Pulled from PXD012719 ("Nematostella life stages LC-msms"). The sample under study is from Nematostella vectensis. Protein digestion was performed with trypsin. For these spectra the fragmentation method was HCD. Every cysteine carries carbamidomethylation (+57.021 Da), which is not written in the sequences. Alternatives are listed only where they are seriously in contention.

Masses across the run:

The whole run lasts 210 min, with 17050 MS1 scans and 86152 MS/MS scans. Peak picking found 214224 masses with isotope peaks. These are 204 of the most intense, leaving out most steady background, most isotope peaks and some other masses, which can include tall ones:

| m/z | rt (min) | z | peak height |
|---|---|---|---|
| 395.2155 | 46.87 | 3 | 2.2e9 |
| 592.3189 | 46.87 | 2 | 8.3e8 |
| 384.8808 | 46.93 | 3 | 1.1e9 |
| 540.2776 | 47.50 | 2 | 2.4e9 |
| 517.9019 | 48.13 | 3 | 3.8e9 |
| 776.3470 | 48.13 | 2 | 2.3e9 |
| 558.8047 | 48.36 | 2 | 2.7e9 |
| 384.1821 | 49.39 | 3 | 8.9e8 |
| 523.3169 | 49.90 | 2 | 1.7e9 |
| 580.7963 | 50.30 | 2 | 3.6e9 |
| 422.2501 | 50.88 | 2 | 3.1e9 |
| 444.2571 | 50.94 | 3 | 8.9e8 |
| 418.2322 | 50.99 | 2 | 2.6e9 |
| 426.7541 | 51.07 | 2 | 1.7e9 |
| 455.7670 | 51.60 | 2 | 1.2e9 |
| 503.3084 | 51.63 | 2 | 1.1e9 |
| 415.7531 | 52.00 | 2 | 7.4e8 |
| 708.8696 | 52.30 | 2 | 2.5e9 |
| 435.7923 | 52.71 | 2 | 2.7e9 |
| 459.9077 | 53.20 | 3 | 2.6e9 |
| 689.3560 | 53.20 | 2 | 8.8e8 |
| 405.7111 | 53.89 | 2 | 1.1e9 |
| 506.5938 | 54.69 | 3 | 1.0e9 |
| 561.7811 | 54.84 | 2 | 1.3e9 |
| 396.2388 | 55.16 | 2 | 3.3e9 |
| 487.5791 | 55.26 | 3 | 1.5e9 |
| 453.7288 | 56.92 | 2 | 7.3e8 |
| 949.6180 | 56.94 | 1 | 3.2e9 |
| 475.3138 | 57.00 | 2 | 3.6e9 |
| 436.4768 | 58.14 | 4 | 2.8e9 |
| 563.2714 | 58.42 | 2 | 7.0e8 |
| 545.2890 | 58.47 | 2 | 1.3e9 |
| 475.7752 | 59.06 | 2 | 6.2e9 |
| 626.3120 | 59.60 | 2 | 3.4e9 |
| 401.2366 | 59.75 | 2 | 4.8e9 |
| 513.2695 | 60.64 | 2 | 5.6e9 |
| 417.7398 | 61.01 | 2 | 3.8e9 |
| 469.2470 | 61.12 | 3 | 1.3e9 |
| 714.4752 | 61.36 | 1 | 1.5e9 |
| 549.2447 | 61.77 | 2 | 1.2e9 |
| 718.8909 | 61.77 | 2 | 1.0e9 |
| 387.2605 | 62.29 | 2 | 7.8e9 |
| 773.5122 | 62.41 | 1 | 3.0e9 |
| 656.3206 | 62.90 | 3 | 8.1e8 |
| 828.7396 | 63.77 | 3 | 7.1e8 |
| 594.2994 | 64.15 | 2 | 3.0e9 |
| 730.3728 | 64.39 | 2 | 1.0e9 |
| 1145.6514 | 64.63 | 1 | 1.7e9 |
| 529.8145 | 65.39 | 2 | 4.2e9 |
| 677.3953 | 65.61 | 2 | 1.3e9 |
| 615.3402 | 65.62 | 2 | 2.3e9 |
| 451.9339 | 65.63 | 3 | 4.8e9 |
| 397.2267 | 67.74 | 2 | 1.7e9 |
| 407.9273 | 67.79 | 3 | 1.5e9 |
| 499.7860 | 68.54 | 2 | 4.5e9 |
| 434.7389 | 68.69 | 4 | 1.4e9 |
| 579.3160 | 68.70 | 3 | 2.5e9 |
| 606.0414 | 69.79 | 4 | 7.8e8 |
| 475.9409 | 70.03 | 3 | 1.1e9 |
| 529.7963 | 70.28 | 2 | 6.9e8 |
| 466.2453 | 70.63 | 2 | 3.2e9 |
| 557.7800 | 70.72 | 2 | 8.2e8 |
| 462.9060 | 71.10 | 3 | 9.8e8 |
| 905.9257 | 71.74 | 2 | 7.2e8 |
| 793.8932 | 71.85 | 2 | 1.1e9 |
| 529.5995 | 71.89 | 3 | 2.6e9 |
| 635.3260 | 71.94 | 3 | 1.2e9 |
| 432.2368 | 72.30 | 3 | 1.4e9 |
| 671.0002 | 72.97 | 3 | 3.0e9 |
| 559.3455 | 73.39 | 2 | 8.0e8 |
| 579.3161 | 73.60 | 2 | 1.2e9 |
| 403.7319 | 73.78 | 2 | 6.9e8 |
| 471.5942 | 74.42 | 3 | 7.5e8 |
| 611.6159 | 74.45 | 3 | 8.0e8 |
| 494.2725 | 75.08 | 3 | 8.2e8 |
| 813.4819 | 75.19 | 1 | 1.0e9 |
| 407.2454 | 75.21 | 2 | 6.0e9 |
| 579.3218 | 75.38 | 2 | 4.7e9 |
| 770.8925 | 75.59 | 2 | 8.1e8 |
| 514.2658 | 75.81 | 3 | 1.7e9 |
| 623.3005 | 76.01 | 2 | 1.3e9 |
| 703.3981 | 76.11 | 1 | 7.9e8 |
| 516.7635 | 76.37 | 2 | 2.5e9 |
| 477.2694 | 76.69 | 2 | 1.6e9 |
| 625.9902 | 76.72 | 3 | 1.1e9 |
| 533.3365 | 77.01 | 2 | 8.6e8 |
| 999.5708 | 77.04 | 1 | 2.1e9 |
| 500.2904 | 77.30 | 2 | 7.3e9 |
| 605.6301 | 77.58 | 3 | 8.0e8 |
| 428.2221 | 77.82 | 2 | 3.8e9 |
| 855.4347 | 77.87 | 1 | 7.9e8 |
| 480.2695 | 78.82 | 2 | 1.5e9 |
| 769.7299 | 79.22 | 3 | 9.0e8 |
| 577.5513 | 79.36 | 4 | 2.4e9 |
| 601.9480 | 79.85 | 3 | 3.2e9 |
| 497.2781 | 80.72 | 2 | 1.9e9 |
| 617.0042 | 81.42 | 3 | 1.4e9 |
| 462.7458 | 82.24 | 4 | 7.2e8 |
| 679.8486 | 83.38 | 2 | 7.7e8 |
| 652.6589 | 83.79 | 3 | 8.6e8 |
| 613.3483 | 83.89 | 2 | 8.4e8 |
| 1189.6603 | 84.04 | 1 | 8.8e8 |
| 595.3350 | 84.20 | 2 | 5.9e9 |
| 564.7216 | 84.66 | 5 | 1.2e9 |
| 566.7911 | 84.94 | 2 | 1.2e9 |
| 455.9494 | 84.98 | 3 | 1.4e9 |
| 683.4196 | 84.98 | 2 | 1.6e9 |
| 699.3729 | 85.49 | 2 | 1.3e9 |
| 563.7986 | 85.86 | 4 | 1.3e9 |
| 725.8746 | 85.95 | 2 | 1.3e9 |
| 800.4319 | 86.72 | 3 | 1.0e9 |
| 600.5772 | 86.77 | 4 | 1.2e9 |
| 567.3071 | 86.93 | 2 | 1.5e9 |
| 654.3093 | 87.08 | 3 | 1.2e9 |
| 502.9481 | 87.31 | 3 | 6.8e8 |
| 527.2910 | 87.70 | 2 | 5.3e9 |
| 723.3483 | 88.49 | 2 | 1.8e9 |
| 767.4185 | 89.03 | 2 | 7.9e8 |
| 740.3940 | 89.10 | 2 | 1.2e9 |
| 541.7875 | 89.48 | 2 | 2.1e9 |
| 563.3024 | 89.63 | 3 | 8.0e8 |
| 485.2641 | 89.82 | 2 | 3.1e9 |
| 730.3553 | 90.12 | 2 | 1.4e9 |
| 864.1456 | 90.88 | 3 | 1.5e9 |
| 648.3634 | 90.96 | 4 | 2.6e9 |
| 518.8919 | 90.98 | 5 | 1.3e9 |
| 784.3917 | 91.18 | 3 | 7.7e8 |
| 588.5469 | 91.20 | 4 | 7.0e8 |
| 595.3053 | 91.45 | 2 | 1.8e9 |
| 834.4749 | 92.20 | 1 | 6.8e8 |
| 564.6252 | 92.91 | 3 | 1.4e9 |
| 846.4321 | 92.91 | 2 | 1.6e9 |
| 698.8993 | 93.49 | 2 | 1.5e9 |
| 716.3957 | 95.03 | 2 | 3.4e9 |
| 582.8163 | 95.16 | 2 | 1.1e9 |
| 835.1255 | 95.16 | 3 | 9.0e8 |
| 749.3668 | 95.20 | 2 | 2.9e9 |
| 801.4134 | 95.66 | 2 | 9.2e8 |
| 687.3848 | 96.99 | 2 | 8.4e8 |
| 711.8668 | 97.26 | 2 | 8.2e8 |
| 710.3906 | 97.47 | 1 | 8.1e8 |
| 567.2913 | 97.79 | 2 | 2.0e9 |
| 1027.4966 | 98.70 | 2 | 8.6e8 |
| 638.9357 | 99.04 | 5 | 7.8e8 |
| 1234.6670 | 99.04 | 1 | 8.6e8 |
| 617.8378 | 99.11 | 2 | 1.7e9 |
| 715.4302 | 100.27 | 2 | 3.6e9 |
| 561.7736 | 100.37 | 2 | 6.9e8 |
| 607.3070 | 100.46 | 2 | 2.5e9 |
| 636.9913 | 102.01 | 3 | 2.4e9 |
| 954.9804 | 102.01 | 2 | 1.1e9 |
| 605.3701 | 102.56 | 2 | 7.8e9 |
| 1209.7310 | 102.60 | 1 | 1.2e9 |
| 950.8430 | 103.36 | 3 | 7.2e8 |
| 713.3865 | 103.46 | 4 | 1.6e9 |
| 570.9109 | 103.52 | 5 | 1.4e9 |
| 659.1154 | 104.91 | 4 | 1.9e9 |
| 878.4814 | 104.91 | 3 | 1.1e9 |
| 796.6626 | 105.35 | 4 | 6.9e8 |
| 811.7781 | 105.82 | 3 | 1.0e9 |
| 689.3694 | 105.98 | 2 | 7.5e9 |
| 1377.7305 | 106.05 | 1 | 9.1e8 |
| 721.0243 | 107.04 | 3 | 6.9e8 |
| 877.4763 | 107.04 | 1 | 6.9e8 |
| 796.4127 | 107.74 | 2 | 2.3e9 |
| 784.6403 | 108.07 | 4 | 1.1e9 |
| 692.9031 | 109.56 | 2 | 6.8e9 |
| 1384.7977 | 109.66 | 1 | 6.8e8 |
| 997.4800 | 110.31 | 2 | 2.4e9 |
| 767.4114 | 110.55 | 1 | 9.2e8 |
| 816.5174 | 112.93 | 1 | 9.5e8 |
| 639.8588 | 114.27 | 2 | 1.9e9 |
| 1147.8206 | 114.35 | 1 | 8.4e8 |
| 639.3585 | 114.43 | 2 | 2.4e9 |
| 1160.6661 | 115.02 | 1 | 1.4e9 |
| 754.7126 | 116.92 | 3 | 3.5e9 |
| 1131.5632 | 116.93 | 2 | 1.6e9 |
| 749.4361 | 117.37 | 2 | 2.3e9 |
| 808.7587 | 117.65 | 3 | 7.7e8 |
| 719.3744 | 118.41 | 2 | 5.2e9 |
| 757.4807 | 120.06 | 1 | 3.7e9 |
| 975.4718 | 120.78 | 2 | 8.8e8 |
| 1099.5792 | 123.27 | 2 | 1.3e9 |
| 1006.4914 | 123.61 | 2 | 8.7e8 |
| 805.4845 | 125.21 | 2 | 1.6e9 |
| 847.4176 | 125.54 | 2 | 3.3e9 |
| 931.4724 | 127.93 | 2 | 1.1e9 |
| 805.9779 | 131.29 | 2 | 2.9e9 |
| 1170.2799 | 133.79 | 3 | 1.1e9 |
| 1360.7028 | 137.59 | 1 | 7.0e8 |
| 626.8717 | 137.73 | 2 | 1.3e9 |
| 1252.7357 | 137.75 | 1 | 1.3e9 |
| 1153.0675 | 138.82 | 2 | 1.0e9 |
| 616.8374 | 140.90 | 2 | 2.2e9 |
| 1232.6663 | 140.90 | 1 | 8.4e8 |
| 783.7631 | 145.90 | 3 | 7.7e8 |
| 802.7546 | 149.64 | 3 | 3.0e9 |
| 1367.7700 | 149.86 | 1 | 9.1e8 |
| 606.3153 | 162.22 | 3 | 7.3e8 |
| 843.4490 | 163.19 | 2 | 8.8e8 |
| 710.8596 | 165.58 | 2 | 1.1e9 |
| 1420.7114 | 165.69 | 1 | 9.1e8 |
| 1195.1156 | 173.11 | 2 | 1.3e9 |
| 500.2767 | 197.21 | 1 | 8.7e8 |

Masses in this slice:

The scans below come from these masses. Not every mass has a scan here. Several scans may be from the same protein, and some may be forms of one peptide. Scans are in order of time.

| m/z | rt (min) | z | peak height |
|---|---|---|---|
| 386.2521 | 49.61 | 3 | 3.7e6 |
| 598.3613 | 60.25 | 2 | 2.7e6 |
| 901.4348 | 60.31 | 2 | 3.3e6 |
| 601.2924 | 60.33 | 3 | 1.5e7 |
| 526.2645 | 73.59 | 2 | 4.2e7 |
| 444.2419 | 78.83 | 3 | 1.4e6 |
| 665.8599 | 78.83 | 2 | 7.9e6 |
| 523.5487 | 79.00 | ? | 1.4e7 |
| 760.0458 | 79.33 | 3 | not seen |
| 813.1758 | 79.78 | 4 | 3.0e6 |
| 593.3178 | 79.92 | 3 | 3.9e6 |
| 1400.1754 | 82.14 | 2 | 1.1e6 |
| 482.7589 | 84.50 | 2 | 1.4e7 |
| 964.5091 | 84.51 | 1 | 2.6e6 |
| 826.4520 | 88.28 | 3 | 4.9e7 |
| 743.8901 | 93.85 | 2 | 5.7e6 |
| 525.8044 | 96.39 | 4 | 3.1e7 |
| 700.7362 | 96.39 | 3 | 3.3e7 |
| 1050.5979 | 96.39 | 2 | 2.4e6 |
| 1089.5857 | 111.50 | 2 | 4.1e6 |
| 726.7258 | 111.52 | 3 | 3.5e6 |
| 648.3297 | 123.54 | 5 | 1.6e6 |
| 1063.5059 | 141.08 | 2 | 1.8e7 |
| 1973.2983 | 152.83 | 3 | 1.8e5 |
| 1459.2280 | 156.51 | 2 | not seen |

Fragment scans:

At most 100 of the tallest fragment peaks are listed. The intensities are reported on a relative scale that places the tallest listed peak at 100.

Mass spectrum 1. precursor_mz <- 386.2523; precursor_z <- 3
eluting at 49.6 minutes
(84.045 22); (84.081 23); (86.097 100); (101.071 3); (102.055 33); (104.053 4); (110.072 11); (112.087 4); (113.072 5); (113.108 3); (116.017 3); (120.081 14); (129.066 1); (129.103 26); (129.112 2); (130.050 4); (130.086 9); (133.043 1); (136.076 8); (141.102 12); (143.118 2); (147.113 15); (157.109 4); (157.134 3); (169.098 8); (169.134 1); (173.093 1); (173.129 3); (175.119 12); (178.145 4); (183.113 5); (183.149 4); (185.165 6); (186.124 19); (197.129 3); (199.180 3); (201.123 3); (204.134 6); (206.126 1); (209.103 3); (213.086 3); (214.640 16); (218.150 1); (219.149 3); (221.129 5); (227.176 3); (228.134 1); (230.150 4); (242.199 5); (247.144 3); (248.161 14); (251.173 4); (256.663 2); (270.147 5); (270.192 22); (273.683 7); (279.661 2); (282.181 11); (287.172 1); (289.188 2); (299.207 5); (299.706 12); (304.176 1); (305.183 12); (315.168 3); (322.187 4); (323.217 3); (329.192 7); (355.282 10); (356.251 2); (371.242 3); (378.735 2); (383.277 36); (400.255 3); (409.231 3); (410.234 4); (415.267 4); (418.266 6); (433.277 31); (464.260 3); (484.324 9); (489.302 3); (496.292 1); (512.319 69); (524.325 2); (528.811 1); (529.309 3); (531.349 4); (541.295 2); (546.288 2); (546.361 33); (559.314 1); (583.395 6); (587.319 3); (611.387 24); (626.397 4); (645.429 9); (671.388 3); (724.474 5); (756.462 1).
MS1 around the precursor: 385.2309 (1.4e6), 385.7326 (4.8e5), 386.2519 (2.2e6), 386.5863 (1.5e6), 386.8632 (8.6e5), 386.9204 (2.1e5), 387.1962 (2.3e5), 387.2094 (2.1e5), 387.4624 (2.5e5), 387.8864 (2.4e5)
Call: no reliable match

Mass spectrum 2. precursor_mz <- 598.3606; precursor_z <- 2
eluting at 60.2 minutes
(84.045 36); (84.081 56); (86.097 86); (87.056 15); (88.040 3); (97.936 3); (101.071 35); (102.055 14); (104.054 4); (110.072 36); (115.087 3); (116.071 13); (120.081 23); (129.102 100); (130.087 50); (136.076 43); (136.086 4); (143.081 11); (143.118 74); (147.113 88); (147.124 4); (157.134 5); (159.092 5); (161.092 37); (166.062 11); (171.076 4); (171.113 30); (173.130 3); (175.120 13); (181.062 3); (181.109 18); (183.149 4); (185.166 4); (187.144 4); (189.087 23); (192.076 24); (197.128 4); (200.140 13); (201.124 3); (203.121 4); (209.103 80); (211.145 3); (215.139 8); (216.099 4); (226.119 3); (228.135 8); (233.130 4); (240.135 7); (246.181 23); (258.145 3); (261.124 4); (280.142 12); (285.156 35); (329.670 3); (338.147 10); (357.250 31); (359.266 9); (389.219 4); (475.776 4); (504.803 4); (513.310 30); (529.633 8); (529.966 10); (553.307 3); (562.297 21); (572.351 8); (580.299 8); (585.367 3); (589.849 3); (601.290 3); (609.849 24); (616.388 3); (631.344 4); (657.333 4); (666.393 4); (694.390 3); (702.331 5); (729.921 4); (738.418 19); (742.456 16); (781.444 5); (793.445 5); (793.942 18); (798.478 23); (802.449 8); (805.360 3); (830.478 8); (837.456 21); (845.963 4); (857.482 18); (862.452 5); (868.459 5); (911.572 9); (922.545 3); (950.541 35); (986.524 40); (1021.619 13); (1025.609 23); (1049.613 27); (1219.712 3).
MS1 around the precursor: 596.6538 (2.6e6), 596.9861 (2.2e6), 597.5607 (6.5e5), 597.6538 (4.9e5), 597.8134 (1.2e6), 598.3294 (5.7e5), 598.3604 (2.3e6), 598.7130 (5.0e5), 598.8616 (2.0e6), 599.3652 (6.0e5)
Call: GINLGRPELVK
P(correct): 0.99
Protein: Uncharacterized protein (NEMVEDRAFT_v1g243313, A7S743)
Ion assignments:
147.11 → y1
246.18 → y2
359.27 → y3
585.37 → y5
798.48 → y7
911.57 → y8
1025.61 → y9
513.31 → y9(2+)
171.11 → b2
285.16 → b3
837.46 → b8
950.54 → b9
475.78 → b9(2+)
1049.61 → b10
129.10 → y1-H2O
130.09 → y1-NH3
504.80 → y9-NH3(2+)
143.12 → a2
922.55 → a9
1021.62 → a10
589.85 → precursor-NH3(2+)
84.05 → immonium E-H2O
84.08 → immonium K-NH3
86.10 → immonium L/I
87.06 → immonium N
102.06 → immonium E

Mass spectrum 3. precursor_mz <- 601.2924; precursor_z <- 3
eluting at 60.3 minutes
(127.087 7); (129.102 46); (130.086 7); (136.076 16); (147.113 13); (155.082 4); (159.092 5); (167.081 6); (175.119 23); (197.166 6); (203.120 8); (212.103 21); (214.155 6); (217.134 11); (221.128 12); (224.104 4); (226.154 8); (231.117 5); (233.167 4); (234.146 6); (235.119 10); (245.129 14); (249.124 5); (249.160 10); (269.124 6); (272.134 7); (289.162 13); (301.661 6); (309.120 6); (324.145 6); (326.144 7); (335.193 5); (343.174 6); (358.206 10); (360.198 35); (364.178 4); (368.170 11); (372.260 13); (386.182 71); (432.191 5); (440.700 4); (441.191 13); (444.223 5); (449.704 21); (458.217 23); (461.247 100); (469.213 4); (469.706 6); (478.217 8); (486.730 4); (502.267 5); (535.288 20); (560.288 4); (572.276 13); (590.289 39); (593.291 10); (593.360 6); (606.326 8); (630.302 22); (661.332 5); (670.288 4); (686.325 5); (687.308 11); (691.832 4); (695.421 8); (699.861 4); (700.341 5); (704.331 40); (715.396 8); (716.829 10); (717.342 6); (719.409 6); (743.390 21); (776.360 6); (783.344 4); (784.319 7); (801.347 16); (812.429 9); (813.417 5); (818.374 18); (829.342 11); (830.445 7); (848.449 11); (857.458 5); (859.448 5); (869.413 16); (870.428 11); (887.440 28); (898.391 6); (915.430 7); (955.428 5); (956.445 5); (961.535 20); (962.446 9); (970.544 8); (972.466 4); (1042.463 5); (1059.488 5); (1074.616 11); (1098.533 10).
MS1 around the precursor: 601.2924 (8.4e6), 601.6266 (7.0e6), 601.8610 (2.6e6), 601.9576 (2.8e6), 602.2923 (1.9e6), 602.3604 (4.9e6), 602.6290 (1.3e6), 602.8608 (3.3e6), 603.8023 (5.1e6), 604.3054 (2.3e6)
Call: TFHPFISGPNNETANR
P(correct): 0.99
Protein: K Homology domain-containing protein (NEMVEDRAFT_v1g211503, A7SFJ6)
Ion assignments:
175.12 → y1
289.16 → y2
360.20 → y3
461.25 → y4
590.29 → y5
704.33 → y6
818.37 → y7
915.43 → y8
458.22 → y8(2+)
486.73 → y9(2+)
1059.49 → y10
249.12 → b2
386.18 → b3
630.30 → b5
743.39 → b6
887.44 → b8
444.22 → b8(2+)
1098.53 → b10
272.13 → y2-NH3
343.17 → y3-NH3
572.28 → y5-H2O
686.33 → y6-H2O
687.31 → y6-NH3
801.35 → y7-NH3
449.70 → y8-NH3(2+)
955.43 → y9-NH3
478.22 → y9-NH3(2+)
1042.46 → y10-NH3
700.34 → y13-NH3(2+)
368.17 → b3-H2O
221.13 → a2
715.40 → a6
859.45 → a8
127.09 → int GP-CO
155.08 → int GP
212.10 → int PN
217.13 → int PF-CO
235.12 → int HP
245.13 → int PF
269.12 → int GPN
326.14 → int PNN
502.27 → int PFISG

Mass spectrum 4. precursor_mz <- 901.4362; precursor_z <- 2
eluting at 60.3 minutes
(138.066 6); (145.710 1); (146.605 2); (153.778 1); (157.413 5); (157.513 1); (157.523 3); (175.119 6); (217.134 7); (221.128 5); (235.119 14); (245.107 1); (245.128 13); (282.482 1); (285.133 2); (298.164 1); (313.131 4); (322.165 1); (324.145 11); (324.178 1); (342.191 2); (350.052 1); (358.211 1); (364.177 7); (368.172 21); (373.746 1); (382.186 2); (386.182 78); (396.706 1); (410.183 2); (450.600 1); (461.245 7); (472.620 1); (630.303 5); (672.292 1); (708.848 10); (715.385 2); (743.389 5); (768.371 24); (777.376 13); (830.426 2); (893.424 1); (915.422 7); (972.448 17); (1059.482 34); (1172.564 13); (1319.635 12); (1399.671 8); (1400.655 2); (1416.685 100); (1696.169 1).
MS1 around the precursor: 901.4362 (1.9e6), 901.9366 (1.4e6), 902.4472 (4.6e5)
The same neutral mass as scan 3, in a different charge state and at about the same time. The peaks in common include that scan's b3, b5, b6, y1, y4, y8 and y10.
Call: TFHPFISGPNNETANR
P(correct): 0.99
Protein: K Homology domain-containing protein (NEMVEDRAFT_v1g211503, A7SFJ6)
Ion assignments:
175.12 → y1
461.25 → y4
915.42 → y8
972.45 → y9
1059.48 → y10
1172.56 → y11
1319.64 → y12
1416.69 → y13
708.85 → y13(2+)
777.38 → y14(2+)
386.18 → b3
630.30 → b5
743.39 → b6
830.43 → b7
342.19 → y3-H2O
1399.67 → y13-NH3
768.37 → y14-H2O(2+)
368.17 → b3-H2O
221.13 → a2
217.13 → int PF-CO
235.12 → int HP
245.13 → int PF
285.13 → int FH
358.21 → int PFI
382.19 → int FHP

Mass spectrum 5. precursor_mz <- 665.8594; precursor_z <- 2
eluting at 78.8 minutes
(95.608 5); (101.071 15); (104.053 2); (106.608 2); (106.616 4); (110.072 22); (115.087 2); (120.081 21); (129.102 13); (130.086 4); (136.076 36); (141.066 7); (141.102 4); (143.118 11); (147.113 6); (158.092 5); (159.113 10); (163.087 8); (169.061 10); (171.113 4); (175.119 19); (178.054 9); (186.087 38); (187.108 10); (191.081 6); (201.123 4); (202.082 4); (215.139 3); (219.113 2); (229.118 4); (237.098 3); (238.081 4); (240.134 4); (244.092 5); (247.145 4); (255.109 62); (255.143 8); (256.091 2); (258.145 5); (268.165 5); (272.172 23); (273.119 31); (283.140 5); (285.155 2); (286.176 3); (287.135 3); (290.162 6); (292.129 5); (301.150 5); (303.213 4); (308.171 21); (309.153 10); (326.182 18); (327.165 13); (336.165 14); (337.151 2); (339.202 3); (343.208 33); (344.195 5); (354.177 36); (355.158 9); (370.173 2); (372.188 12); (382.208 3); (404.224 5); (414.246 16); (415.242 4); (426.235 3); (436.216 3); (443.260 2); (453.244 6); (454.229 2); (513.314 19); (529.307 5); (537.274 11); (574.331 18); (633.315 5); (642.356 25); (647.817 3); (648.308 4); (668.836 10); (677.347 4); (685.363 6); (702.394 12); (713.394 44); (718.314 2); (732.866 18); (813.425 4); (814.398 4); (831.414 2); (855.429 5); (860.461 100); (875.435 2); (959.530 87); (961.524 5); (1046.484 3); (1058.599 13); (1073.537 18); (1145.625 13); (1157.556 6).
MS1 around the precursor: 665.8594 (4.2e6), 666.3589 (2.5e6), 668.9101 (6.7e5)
Call: ANSVVFAEVAAPR
P(correct): 0.99
Protein: K Homology domain-containing protein (NEMVEDRAFT_v1g211503, A7SFJ6)
Ion assignments:
175.12 → y1
272.17 → y2
343.21 → y3
414.25 → y4
513.31 → y5
642.36 → y6
713.39 → y7
860.46 → y8
959.53 → y9
1058.60 → y10
1145.63 → y11
186.09 → b2
273.12 → b3
372.19 → b4
255.14 → y2-NH3
326.18 → y3-NH3
169.06 → b2-NH3
255.11 → b3-H2O
256.09 → b3-NH3
354.18 → b4-H2O
355.16 → b4-NH3
453.24 → b5-H2O
454.23 → b5-NH3
158.09 → a2
344.20 → a4
143.12 → int VA-CO
159.11 → int SV-CO
171.11 → int VA
187.11 → int SV
201.12 → int EV-CO
202.08 → int NS
219.11 → int FA
229.12 → int EV
240.13 → int AAP
247.15 → int VF
268.17 → int SVV-H2O
283.14 → int NSV-H2O
286.18 → int SVV
301.15 → int NSV
339.20 → int VAAP
120.08 → immonium F

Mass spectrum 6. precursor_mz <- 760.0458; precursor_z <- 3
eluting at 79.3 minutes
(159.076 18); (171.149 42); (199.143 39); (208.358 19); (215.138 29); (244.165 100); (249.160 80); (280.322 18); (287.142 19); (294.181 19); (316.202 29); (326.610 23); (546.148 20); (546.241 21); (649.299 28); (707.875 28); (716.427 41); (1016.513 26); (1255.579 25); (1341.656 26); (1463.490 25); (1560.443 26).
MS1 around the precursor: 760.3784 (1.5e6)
Call: unknown

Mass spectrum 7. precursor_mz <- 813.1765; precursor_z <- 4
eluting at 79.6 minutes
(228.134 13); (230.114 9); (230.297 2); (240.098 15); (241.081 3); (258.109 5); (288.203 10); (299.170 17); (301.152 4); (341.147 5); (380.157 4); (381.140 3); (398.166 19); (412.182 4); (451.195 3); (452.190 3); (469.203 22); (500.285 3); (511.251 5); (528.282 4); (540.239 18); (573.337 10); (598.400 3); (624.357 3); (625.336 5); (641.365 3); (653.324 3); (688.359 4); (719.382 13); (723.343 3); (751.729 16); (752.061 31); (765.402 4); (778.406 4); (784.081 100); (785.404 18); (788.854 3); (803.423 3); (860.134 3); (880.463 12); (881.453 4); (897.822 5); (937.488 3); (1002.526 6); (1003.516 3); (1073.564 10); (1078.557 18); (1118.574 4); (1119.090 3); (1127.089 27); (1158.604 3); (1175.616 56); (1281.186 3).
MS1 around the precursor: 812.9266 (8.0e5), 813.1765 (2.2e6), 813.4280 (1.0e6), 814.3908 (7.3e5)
Call: EQTGAAINIPPPSVNKDELTVAGEKDGVAQAK selected as M+2
P(correct): 0.90
Protein: K Homology domain-containing protein (NEMVEDRAFT_v1g211503, A7SFJ6)
Ion assignments:
573.34 → y6
688.36 → y7
1002.53 → y10
1073.56 → y11
1078.56 → y21(2+)
719.38 → y21(3+)
1127.09 → y22(2+)
751.73 → y22(3+)
1175.62 → y23(2+)
784.08 → y23(3+)
258.11 → b2
528.28 → y11-H2O(2+)
1118.57 → y22-NH3(2+)
240.10 → b2-H2O
241.08 → b2-NH3
341.15 → b3-H2O
398.17 → b4-H2O
469.20 → b5-H2O
540.24 → b6-H2O
653.32 → b7-H2O
880.46 → b9-H2O
230.11 → a2
228.13 → int IN
299.17 → int AIN
301.15 → int SVN
752.06 → y22(3+) iso1

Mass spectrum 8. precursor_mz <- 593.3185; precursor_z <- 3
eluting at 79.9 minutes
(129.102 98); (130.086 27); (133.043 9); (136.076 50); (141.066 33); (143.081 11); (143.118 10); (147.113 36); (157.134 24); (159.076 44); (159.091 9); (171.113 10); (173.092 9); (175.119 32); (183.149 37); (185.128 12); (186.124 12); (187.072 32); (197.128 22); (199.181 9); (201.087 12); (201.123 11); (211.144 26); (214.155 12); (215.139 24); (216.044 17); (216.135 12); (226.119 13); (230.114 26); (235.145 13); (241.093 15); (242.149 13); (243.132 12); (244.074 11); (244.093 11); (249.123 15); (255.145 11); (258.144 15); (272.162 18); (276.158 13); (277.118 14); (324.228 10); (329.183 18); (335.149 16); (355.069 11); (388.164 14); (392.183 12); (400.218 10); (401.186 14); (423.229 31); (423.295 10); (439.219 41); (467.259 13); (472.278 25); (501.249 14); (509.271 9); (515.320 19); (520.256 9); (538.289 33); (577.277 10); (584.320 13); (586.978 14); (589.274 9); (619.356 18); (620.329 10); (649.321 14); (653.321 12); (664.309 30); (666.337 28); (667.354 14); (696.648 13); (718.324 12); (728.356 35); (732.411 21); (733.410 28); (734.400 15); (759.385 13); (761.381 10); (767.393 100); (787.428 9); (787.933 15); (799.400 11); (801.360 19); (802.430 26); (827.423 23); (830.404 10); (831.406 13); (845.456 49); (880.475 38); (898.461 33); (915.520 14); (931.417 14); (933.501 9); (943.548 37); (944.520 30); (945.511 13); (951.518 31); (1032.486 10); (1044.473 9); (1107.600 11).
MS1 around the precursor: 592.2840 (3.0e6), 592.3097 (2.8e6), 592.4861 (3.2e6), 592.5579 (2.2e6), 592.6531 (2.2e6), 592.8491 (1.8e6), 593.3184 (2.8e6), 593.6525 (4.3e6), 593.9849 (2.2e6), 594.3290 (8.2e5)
Call: GEQDKLGVALTQVYEK
P(correct): 0.99
Protein: K Homology domain-containing protein (NEMVEDRAFT_v1g211503, A7SFJ6)
Ion assignments:
147.11 → y1
276.16 → y2
439.22 → y3
538.29 → y4
666.34 → y5
767.39 → y6
880.48 → y7
951.52 → y8
1107.60 → y10
732.41 → y13(2+)
187.07 → b2
728.36 → b7
827.42 → b8
898.46 → b9
129.10 → y1-H2O
130.09 → y1-NH3
258.14 → y2-H2O
649.32 → y5-NH3
933.50 → y8-H2O
467.26 → y8-H2O(2+)
787.43 → y14-H2O(2+)
787.93 → y14-NH3(2+)
653.32 → b6-H2O
159.08 → a2
329.18 → int TQV
392.18 → int VYE
136.08 → immonium Y

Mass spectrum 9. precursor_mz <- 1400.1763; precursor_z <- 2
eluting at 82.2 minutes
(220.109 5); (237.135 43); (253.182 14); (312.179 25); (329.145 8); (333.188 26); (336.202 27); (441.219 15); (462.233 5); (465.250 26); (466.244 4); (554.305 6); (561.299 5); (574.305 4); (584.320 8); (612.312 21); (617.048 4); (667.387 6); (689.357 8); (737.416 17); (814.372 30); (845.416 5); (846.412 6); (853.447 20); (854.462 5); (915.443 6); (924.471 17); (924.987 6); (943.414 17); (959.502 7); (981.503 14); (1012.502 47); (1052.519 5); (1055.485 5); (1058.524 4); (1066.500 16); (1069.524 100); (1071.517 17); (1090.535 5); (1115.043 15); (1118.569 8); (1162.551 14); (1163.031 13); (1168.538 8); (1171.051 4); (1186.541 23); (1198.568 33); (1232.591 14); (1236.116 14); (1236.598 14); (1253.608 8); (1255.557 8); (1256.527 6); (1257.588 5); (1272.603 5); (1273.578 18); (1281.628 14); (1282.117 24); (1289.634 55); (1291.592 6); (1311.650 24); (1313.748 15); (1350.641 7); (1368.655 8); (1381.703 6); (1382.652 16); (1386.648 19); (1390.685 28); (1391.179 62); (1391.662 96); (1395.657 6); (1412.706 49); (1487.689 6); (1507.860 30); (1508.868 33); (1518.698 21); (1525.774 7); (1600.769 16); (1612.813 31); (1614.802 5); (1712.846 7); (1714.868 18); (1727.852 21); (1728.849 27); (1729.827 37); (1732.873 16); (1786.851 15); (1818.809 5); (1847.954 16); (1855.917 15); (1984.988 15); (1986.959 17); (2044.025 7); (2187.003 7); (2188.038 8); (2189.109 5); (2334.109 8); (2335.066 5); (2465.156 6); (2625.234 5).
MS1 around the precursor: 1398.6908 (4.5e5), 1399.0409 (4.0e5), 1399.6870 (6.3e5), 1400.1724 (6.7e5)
Call: VHVEFSDEKDSITLEGPPEQVESAR selected as M+1
P(correct): 0.99
Protein: K Homology domain-containing protein (NEMVEDRAFT_v1g211503, A7SFJ6)
Ion assignments:
333.19 → y3
462.23 → y4
561.30 → y5
689.36 → y6
915.44 → y8
1012.50 → y9
1069.52 → y10
1198.57 → y11
1311.65 → y12
1412.71 → y13
1525.77 → y14
1612.81 → y15
1727.85 → y16
1855.92 → y17
1984.99 → y18
2187.00 → y20
2334.11 → y21
1281.63 → y23(2+)
237.14 → b2
336.20 → b3
465.25 → b4
612.31 → b5
814.37 → b7
943.41 → b8
1071.52 → b9
1186.54 → b10
1273.58 → b11
1386.65 → b12
1487.69 → b13
1600.77 → b14
1729.83 → b15
1786.85 → b16
1055.49 → b19(2+)
1052.52 → y10-NH3
1395.66 → y13-NH3
1272.60 → y23-H2O(2+)
1168.54 → b10-H2O
1255.56 → b11-H2O
1256.53 → b11-NH3
1368.66 → b12-H2O
584.32 → a5
1390.69 → precursor-H2O(2+)
1391.18 → precursor-NH3(2+)
1728.85 → y16 iso1

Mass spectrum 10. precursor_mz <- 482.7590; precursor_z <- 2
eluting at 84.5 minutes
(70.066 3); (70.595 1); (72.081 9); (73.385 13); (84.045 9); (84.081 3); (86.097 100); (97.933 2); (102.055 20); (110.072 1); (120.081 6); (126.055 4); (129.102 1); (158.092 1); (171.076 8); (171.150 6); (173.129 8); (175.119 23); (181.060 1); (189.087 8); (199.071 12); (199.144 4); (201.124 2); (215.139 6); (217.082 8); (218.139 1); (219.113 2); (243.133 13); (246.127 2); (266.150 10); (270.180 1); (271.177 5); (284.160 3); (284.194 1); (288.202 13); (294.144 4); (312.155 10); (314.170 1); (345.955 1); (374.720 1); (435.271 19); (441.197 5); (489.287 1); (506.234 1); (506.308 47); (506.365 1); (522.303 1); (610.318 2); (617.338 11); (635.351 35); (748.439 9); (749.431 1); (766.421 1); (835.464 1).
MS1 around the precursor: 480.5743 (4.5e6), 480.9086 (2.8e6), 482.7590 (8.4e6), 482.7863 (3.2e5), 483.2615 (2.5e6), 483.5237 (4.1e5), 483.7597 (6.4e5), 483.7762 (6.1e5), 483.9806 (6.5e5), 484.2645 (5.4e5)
Call: ESLEAFIR
P(correct): 0.99
Protein: K Homology domain-containing protein (NEMVEDRAFT_v1g211503, A7SFJ6)
Ion assignments:
175.12 → y1
288.20 → y2
435.27 → y3
506.31 → y4
635.35 → y5
748.44 → y6
374.72 → y6(2+)
835.46 → y7
217.08 → b2
158.09 → y1-NH3
271.18 → y2-NH3
489.29 → y4-NH3
617.34 → y5-H2O
199.07 → b2-H2O
312.16 → b3-H2O
441.20 → b4-H2O
102.06 → a1
189.09 → a2
173.13 → int SL-CO
201.12 → int SL
215.14 → int LE-CO
219.11 → int AF
243.13 → int LE
314.17 → int LEA
84.05 → immonium E-H2O
86.10 → immonium L/I
120.08 → immonium F

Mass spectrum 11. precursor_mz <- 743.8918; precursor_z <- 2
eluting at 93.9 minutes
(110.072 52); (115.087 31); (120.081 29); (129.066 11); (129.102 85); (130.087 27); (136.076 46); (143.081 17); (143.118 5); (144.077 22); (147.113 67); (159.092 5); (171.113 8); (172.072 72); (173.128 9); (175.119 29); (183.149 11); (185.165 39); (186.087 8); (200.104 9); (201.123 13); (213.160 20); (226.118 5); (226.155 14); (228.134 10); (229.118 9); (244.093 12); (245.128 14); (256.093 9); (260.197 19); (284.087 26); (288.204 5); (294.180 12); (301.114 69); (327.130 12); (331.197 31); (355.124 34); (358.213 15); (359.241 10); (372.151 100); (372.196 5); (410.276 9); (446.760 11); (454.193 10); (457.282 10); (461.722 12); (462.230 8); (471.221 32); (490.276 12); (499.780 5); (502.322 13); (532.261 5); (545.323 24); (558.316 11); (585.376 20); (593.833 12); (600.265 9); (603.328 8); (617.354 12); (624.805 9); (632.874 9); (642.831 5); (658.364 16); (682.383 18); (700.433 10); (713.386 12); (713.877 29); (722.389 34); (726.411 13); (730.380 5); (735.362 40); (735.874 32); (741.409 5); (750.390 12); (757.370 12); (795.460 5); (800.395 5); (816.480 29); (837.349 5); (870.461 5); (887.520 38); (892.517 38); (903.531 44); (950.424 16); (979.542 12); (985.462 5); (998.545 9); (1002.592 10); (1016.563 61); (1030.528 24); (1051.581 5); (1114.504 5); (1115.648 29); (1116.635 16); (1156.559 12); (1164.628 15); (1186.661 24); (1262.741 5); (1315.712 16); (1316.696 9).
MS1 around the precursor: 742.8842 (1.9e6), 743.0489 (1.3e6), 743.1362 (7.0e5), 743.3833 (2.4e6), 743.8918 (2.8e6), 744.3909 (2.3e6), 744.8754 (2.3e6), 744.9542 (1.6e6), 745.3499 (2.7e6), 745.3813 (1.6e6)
Call: (+43.01)-QEAVEAAKDELLK
P(correct): 0.90
Protein: K Homology domain-containing protein (NEMVEDRAFT_v1g211503, A7SFJ6)
Ion assignments:
147.11 → y1
260.20 → y2
502.32 → y4
617.35 → y5
816.48 → y7
887.52 → y8
1016.56 → y9
1115.65 → y10
558.32 → y10(2+)
1186.66 → y11
593.83 → y11(2+)
1315.71 → y12
658.36 → y12(2+)
172.07 → b1
301.11 → b2
372.15 → b3
471.22 → b4
600.27 → b5
985.46 → b9
1114.50 → b10
129.10 → y1-H2O
130.09 → y1-NH3
998.55 → y9-H2O
499.78 → y9-H2O(2+)
284.09 → b2-NH3
355.12 → b3-NH3
454.19 → b4-NH3
144.08 → a1

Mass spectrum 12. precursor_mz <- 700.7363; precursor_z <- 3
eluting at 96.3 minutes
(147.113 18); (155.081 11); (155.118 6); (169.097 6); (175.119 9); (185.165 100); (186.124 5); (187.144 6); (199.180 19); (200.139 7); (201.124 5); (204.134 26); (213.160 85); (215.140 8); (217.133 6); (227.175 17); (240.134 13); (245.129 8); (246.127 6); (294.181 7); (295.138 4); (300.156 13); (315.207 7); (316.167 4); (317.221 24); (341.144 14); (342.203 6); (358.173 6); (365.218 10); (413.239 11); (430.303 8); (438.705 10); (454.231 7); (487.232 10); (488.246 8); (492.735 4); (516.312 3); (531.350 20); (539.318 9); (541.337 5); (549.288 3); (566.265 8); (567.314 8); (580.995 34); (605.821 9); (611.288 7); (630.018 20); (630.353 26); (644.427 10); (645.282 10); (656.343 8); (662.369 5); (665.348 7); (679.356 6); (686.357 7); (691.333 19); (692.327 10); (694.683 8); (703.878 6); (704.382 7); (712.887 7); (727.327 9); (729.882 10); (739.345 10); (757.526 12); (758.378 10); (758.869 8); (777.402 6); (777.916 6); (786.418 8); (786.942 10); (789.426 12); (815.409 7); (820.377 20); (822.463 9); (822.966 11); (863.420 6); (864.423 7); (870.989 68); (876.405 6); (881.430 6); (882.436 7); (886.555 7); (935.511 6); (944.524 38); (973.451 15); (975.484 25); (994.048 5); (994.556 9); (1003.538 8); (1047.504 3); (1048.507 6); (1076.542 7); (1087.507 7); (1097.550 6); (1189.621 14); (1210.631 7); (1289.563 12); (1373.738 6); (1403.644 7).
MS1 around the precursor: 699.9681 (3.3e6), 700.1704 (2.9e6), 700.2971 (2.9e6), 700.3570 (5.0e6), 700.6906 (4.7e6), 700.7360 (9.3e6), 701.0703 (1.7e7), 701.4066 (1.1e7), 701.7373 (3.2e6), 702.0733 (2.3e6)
Call: IVFPAAKDEDKELITIIGK
P(correct): 0.99
Protein: K Homology domain-containing protein (NEMVEDRAFT_v1g211503, A7SFJ6)
Ion assignments:
147.11 → y1
204.13 → y2
317.22 → y3
430.30 → y4
531.35 → y5
644.43 → y6
757.53 → y7
886.56 → y8
1373.74 → y12
786.94 → y14(2+)
822.46 → y15(2+)
870.99 → y16(2+)
581.00 → y16(3+)
944.52 → y17(2+)
630.02 → y17(3+)
994.05 → y18(2+)
213.16 → b2
186.12 → y2-H2O
935.51 → y17-H2O(2+)
185.17 → a2
240.13 → int PAA
316.17 → int FPA
630.35 → y17(3+) iso1
822.97 → y15(2+) iso1
994.56 → y18(2+) iso1

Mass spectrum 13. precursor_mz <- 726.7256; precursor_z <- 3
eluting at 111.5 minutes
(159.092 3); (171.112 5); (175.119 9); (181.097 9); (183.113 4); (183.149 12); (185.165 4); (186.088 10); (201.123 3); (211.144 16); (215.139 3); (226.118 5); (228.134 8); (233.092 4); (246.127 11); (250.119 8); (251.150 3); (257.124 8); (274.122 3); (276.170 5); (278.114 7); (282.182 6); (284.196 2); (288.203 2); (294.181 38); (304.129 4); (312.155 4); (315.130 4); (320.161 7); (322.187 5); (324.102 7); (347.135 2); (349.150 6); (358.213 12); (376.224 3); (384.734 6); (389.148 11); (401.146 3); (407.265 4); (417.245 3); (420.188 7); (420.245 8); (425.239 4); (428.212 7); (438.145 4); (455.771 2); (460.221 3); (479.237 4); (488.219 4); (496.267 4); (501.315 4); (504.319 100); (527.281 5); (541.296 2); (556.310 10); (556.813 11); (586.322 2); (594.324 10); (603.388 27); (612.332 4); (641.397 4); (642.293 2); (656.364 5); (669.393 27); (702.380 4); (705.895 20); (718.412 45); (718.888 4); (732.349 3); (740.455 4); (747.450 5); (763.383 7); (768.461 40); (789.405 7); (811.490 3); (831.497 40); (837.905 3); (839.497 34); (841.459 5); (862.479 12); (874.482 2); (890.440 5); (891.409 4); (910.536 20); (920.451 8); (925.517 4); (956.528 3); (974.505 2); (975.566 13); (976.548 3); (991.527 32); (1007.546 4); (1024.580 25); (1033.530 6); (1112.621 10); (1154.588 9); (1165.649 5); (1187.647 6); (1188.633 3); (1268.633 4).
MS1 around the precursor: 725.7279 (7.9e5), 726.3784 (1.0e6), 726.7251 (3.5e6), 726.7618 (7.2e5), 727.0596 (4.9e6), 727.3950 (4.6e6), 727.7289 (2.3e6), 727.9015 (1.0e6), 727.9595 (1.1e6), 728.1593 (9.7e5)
Call: KLNAELVAANYCIDVPIFK
P(correct): 0.99
Protein: K Homology domain-containing protein (NEMVEDRAFT_v1g211503, A7SFJ6)
Ion assignments:
294.18 → y2
407.27 → y3
504.32 → y4
603.39 → y5
718.41 → y6
831.50 → y7
991.53 → y8
496.27 → y8(2+)
1154.59 → y9
1268.63 → y10
556.31 → b5
669.39 → b6
768.46 → b7
384.73 → b7(2+)
839.50 → b8
910.54 → b9
455.77 → b9(2+)
1024.58 → b10
1187.65 → b11
594.32 → b11(2+)
276.17 → y2-H2O
974.51 → y8-NH3
376.22 → b7-NH3(2+)
1007.55 → b10-NH3
641.40 → a6
171.11 → int VA
183.15 → int PI-CO
186.09 → int NA
211.14 → int PI
228.13 → int LN
246.13 → int CI-CO
250.12 → int NY-CO
257.12 → int AAN
274.12 → int CI
278.11 → int NY
284.20 → int LVA
312.16 → int DVP
315.13 → int NAE
324.10 → int YC
349.15 → int ANY
358.21 → int PIF
389.15 → int CID
420.19 → int AANY
425.24 → int IDVP
428.21 → int LNAE
438.15 → int NYC
488.22 → int CIDV

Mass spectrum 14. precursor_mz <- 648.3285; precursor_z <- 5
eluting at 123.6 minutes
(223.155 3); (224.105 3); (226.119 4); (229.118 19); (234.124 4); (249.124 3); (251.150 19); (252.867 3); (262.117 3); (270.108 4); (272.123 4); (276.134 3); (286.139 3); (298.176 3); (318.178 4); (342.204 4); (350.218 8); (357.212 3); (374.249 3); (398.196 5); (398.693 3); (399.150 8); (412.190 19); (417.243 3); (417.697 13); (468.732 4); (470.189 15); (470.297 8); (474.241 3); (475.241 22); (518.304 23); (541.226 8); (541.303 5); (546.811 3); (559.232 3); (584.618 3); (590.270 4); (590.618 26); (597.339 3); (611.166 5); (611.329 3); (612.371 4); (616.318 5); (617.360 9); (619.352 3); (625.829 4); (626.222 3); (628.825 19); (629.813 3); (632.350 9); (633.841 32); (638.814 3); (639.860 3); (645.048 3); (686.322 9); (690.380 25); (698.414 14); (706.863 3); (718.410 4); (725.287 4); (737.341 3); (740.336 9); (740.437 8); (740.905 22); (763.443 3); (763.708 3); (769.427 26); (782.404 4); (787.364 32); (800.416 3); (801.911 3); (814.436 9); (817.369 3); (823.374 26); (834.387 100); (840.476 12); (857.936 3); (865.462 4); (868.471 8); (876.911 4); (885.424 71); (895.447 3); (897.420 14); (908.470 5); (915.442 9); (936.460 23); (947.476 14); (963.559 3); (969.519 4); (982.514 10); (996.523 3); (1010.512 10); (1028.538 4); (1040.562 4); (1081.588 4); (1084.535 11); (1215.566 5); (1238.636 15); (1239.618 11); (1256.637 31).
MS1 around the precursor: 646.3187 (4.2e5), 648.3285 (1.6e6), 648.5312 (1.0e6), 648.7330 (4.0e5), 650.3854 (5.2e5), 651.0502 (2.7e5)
Call: ESAEAAKIDLLDLVPVTEQMHIPFDYHR
P(correct): 0.99
Protein: K Homology domain-containing protein (NEMVEDRAFT_v1g211503, A7SFJ6)
Ion assignments:
475.24 → y3
590.27 → y4
737.34 → y5
834.39 → y6
417.70 → y6(2+)
947.48 → y7
474.24 → y7(2+)
1084.54 → y8
1215.57 → y9
787.36 → y12(2+)
885.42 → y14(2+)
590.62 → y14(3+)
559.23 → b6
800.42 → b8
915.44 → b9
1028.54 → b10
1256.64 → b12
628.83 → b12(2+)
817.37 → y6-NH3
876.91 → y14-NH3(2+)
270.11 → b3-H2O
399.15 → b4-H2O
470.19 → b5-H2O
541.23 → b6-H2O
782.40 → b8-H2O
897.42 → b9-H2O
1010.51 → b10-H2O
1238.64 → b12-H2O
1239.62 → b12-NH3
223.16 → int HI-CO
229.12 → int ID
251.15 → int HI
272.12 → int AEA
298.18 → int PVT
342.20 → int IDL
357.21 → int KID
470.30 → int KIDL
686.32 → int PVTEQM

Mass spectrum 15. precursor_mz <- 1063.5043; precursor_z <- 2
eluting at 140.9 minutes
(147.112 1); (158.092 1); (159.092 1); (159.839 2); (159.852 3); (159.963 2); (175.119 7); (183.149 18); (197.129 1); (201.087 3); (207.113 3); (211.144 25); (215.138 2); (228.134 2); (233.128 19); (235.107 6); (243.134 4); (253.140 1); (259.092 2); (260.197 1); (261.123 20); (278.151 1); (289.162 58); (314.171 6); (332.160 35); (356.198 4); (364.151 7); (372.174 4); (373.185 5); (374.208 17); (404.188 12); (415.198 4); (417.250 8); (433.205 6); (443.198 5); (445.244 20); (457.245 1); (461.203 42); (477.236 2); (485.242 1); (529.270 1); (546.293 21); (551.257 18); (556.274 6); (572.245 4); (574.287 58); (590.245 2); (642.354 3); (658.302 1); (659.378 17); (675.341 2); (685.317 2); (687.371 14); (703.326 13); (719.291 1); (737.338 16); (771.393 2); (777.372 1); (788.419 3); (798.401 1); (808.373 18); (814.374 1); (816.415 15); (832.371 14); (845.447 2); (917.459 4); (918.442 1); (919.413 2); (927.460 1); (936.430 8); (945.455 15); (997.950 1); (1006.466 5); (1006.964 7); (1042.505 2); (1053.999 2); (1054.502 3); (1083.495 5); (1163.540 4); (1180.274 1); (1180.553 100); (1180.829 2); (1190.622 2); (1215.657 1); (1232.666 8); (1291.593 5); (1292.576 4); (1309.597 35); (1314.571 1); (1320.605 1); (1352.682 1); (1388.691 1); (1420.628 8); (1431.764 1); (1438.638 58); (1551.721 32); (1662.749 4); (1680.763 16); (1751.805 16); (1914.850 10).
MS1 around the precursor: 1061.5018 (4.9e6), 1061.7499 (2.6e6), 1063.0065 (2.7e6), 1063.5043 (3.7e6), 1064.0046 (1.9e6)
Call: no confident match

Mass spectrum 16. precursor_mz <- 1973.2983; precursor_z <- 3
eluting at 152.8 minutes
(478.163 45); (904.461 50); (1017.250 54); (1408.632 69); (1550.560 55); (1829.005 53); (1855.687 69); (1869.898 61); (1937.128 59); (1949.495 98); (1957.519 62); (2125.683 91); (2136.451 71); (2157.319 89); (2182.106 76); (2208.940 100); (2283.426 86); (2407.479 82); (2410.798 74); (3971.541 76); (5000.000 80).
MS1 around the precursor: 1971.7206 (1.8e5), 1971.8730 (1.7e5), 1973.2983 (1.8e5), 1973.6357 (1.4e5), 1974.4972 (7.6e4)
Call: no confident match

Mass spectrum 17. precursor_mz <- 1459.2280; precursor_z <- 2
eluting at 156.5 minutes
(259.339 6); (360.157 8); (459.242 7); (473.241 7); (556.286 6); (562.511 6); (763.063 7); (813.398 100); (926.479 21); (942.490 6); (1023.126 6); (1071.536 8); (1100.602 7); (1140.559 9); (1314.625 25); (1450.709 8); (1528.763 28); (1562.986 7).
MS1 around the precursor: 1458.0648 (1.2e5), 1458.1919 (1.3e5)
Call: VMEIVQELESMVTIECVIPQEFHR selected as M+1
P(correct): 0.90
Protein: K Homology domain-containing protein (NEMVEDRAFT_v1g211503, A7SFJ6)
Ion assignments:
459.24 → y3
813.40 → y6
926.48 → y7
1314.63 → y10
1528.76 → y12
360.16 → b3
473.24 → b4
942.49 → b8
1071.54 → b9
1140.56 → b10-H2O

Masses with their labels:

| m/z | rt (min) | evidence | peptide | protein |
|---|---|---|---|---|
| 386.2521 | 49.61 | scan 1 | unknown | - |
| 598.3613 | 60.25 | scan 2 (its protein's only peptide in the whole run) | GINLGRPELVK | Uncharacterized protein (A7S743) (rests on one peptide) |
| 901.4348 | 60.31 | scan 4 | TFHPFISGPNNETANR | K Homology domain-containing protein (A7SFJ6) |
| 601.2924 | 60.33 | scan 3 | TFHPFISGPNNETANR | K Homology domain-containing protein (A7SFJ6) |
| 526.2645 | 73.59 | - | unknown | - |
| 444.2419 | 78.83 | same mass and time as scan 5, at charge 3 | ANSVVFAEVAAPR | K Homology domain-containing protein (A7SFJ6) |
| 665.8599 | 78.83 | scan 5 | ANSVVFAEVAAPR | K Homology domain-containing protein (A7SFJ6) |
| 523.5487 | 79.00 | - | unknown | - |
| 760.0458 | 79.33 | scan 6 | unknown | - |
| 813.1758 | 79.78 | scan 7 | EQTGAAINIPPPSVNKDELTVAGEKDGVAQAK selected as M+2 | K Homology domain-containing protein (A7SFJ6) |
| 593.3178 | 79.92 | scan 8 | GEQDKLGVALTQVYEK | K Homology domain-containing protein (A7SFJ6) |
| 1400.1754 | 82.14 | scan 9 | VHVEFSDEKDSITLEGPPEQVESAR selected as M+1 | K Homology domain-containing protein (A7SFJ6) |
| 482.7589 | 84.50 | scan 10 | ESLEAFIR | K Homology domain-containing protein (A7SFJ6) |
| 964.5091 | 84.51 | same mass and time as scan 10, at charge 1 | ESLEAFIR | K Homology domain-containing protein (A7SFJ6) |
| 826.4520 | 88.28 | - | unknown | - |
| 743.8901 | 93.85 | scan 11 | (+43.01)-QEAVEAAKDELLK | K Homology domain-containing protein (A7SFJ6) |
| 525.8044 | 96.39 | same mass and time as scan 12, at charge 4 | IVFPAAKDEDKELITIIGK | K Homology domain-containing protein (A7SFJ6) |
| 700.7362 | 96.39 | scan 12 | IVFPAAKDEDKELITIIGK | K Homology domain-containing protein (A7SFJ6) |
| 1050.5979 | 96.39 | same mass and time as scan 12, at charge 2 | IVFPAAKDEDKELITIIGK | K Homology domain-containing protein (A7SFJ6) |
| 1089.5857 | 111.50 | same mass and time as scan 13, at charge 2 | KLNAELVAANYCIDVPIFK | K Homology domain-containing protein (A7SFJ6) |
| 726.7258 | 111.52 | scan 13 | KLNAELVAANYCIDVPIFK | K Homology domain-containing protein (A7SFJ6) |
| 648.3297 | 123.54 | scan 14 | ESAEAAKIDLLDLVPVTEQMHIPFDYHR | K Homology domain-containing protein (A7SFJ6) |
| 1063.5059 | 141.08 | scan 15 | unknown | - |
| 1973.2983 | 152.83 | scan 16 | unknown | - |
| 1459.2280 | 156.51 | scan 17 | VMEIVQELESMVTIECVIPQEFHR selected as M+1 | K Homology domain-containing protein (A7SFJ6) |

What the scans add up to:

- Scans 3, 4, 5, 7, 8, 9, 10, 11, 12, 13, 14 and 17: 11 peptides of K Homology domain-containing protein (NEMVEDRAFT_v1g211503, A7SFJ6). These scans cover residues 211-226, 229-260, 324-352, 376-408, 471-489, 660-691, 762-785 and 848-875 of its 1175 residues.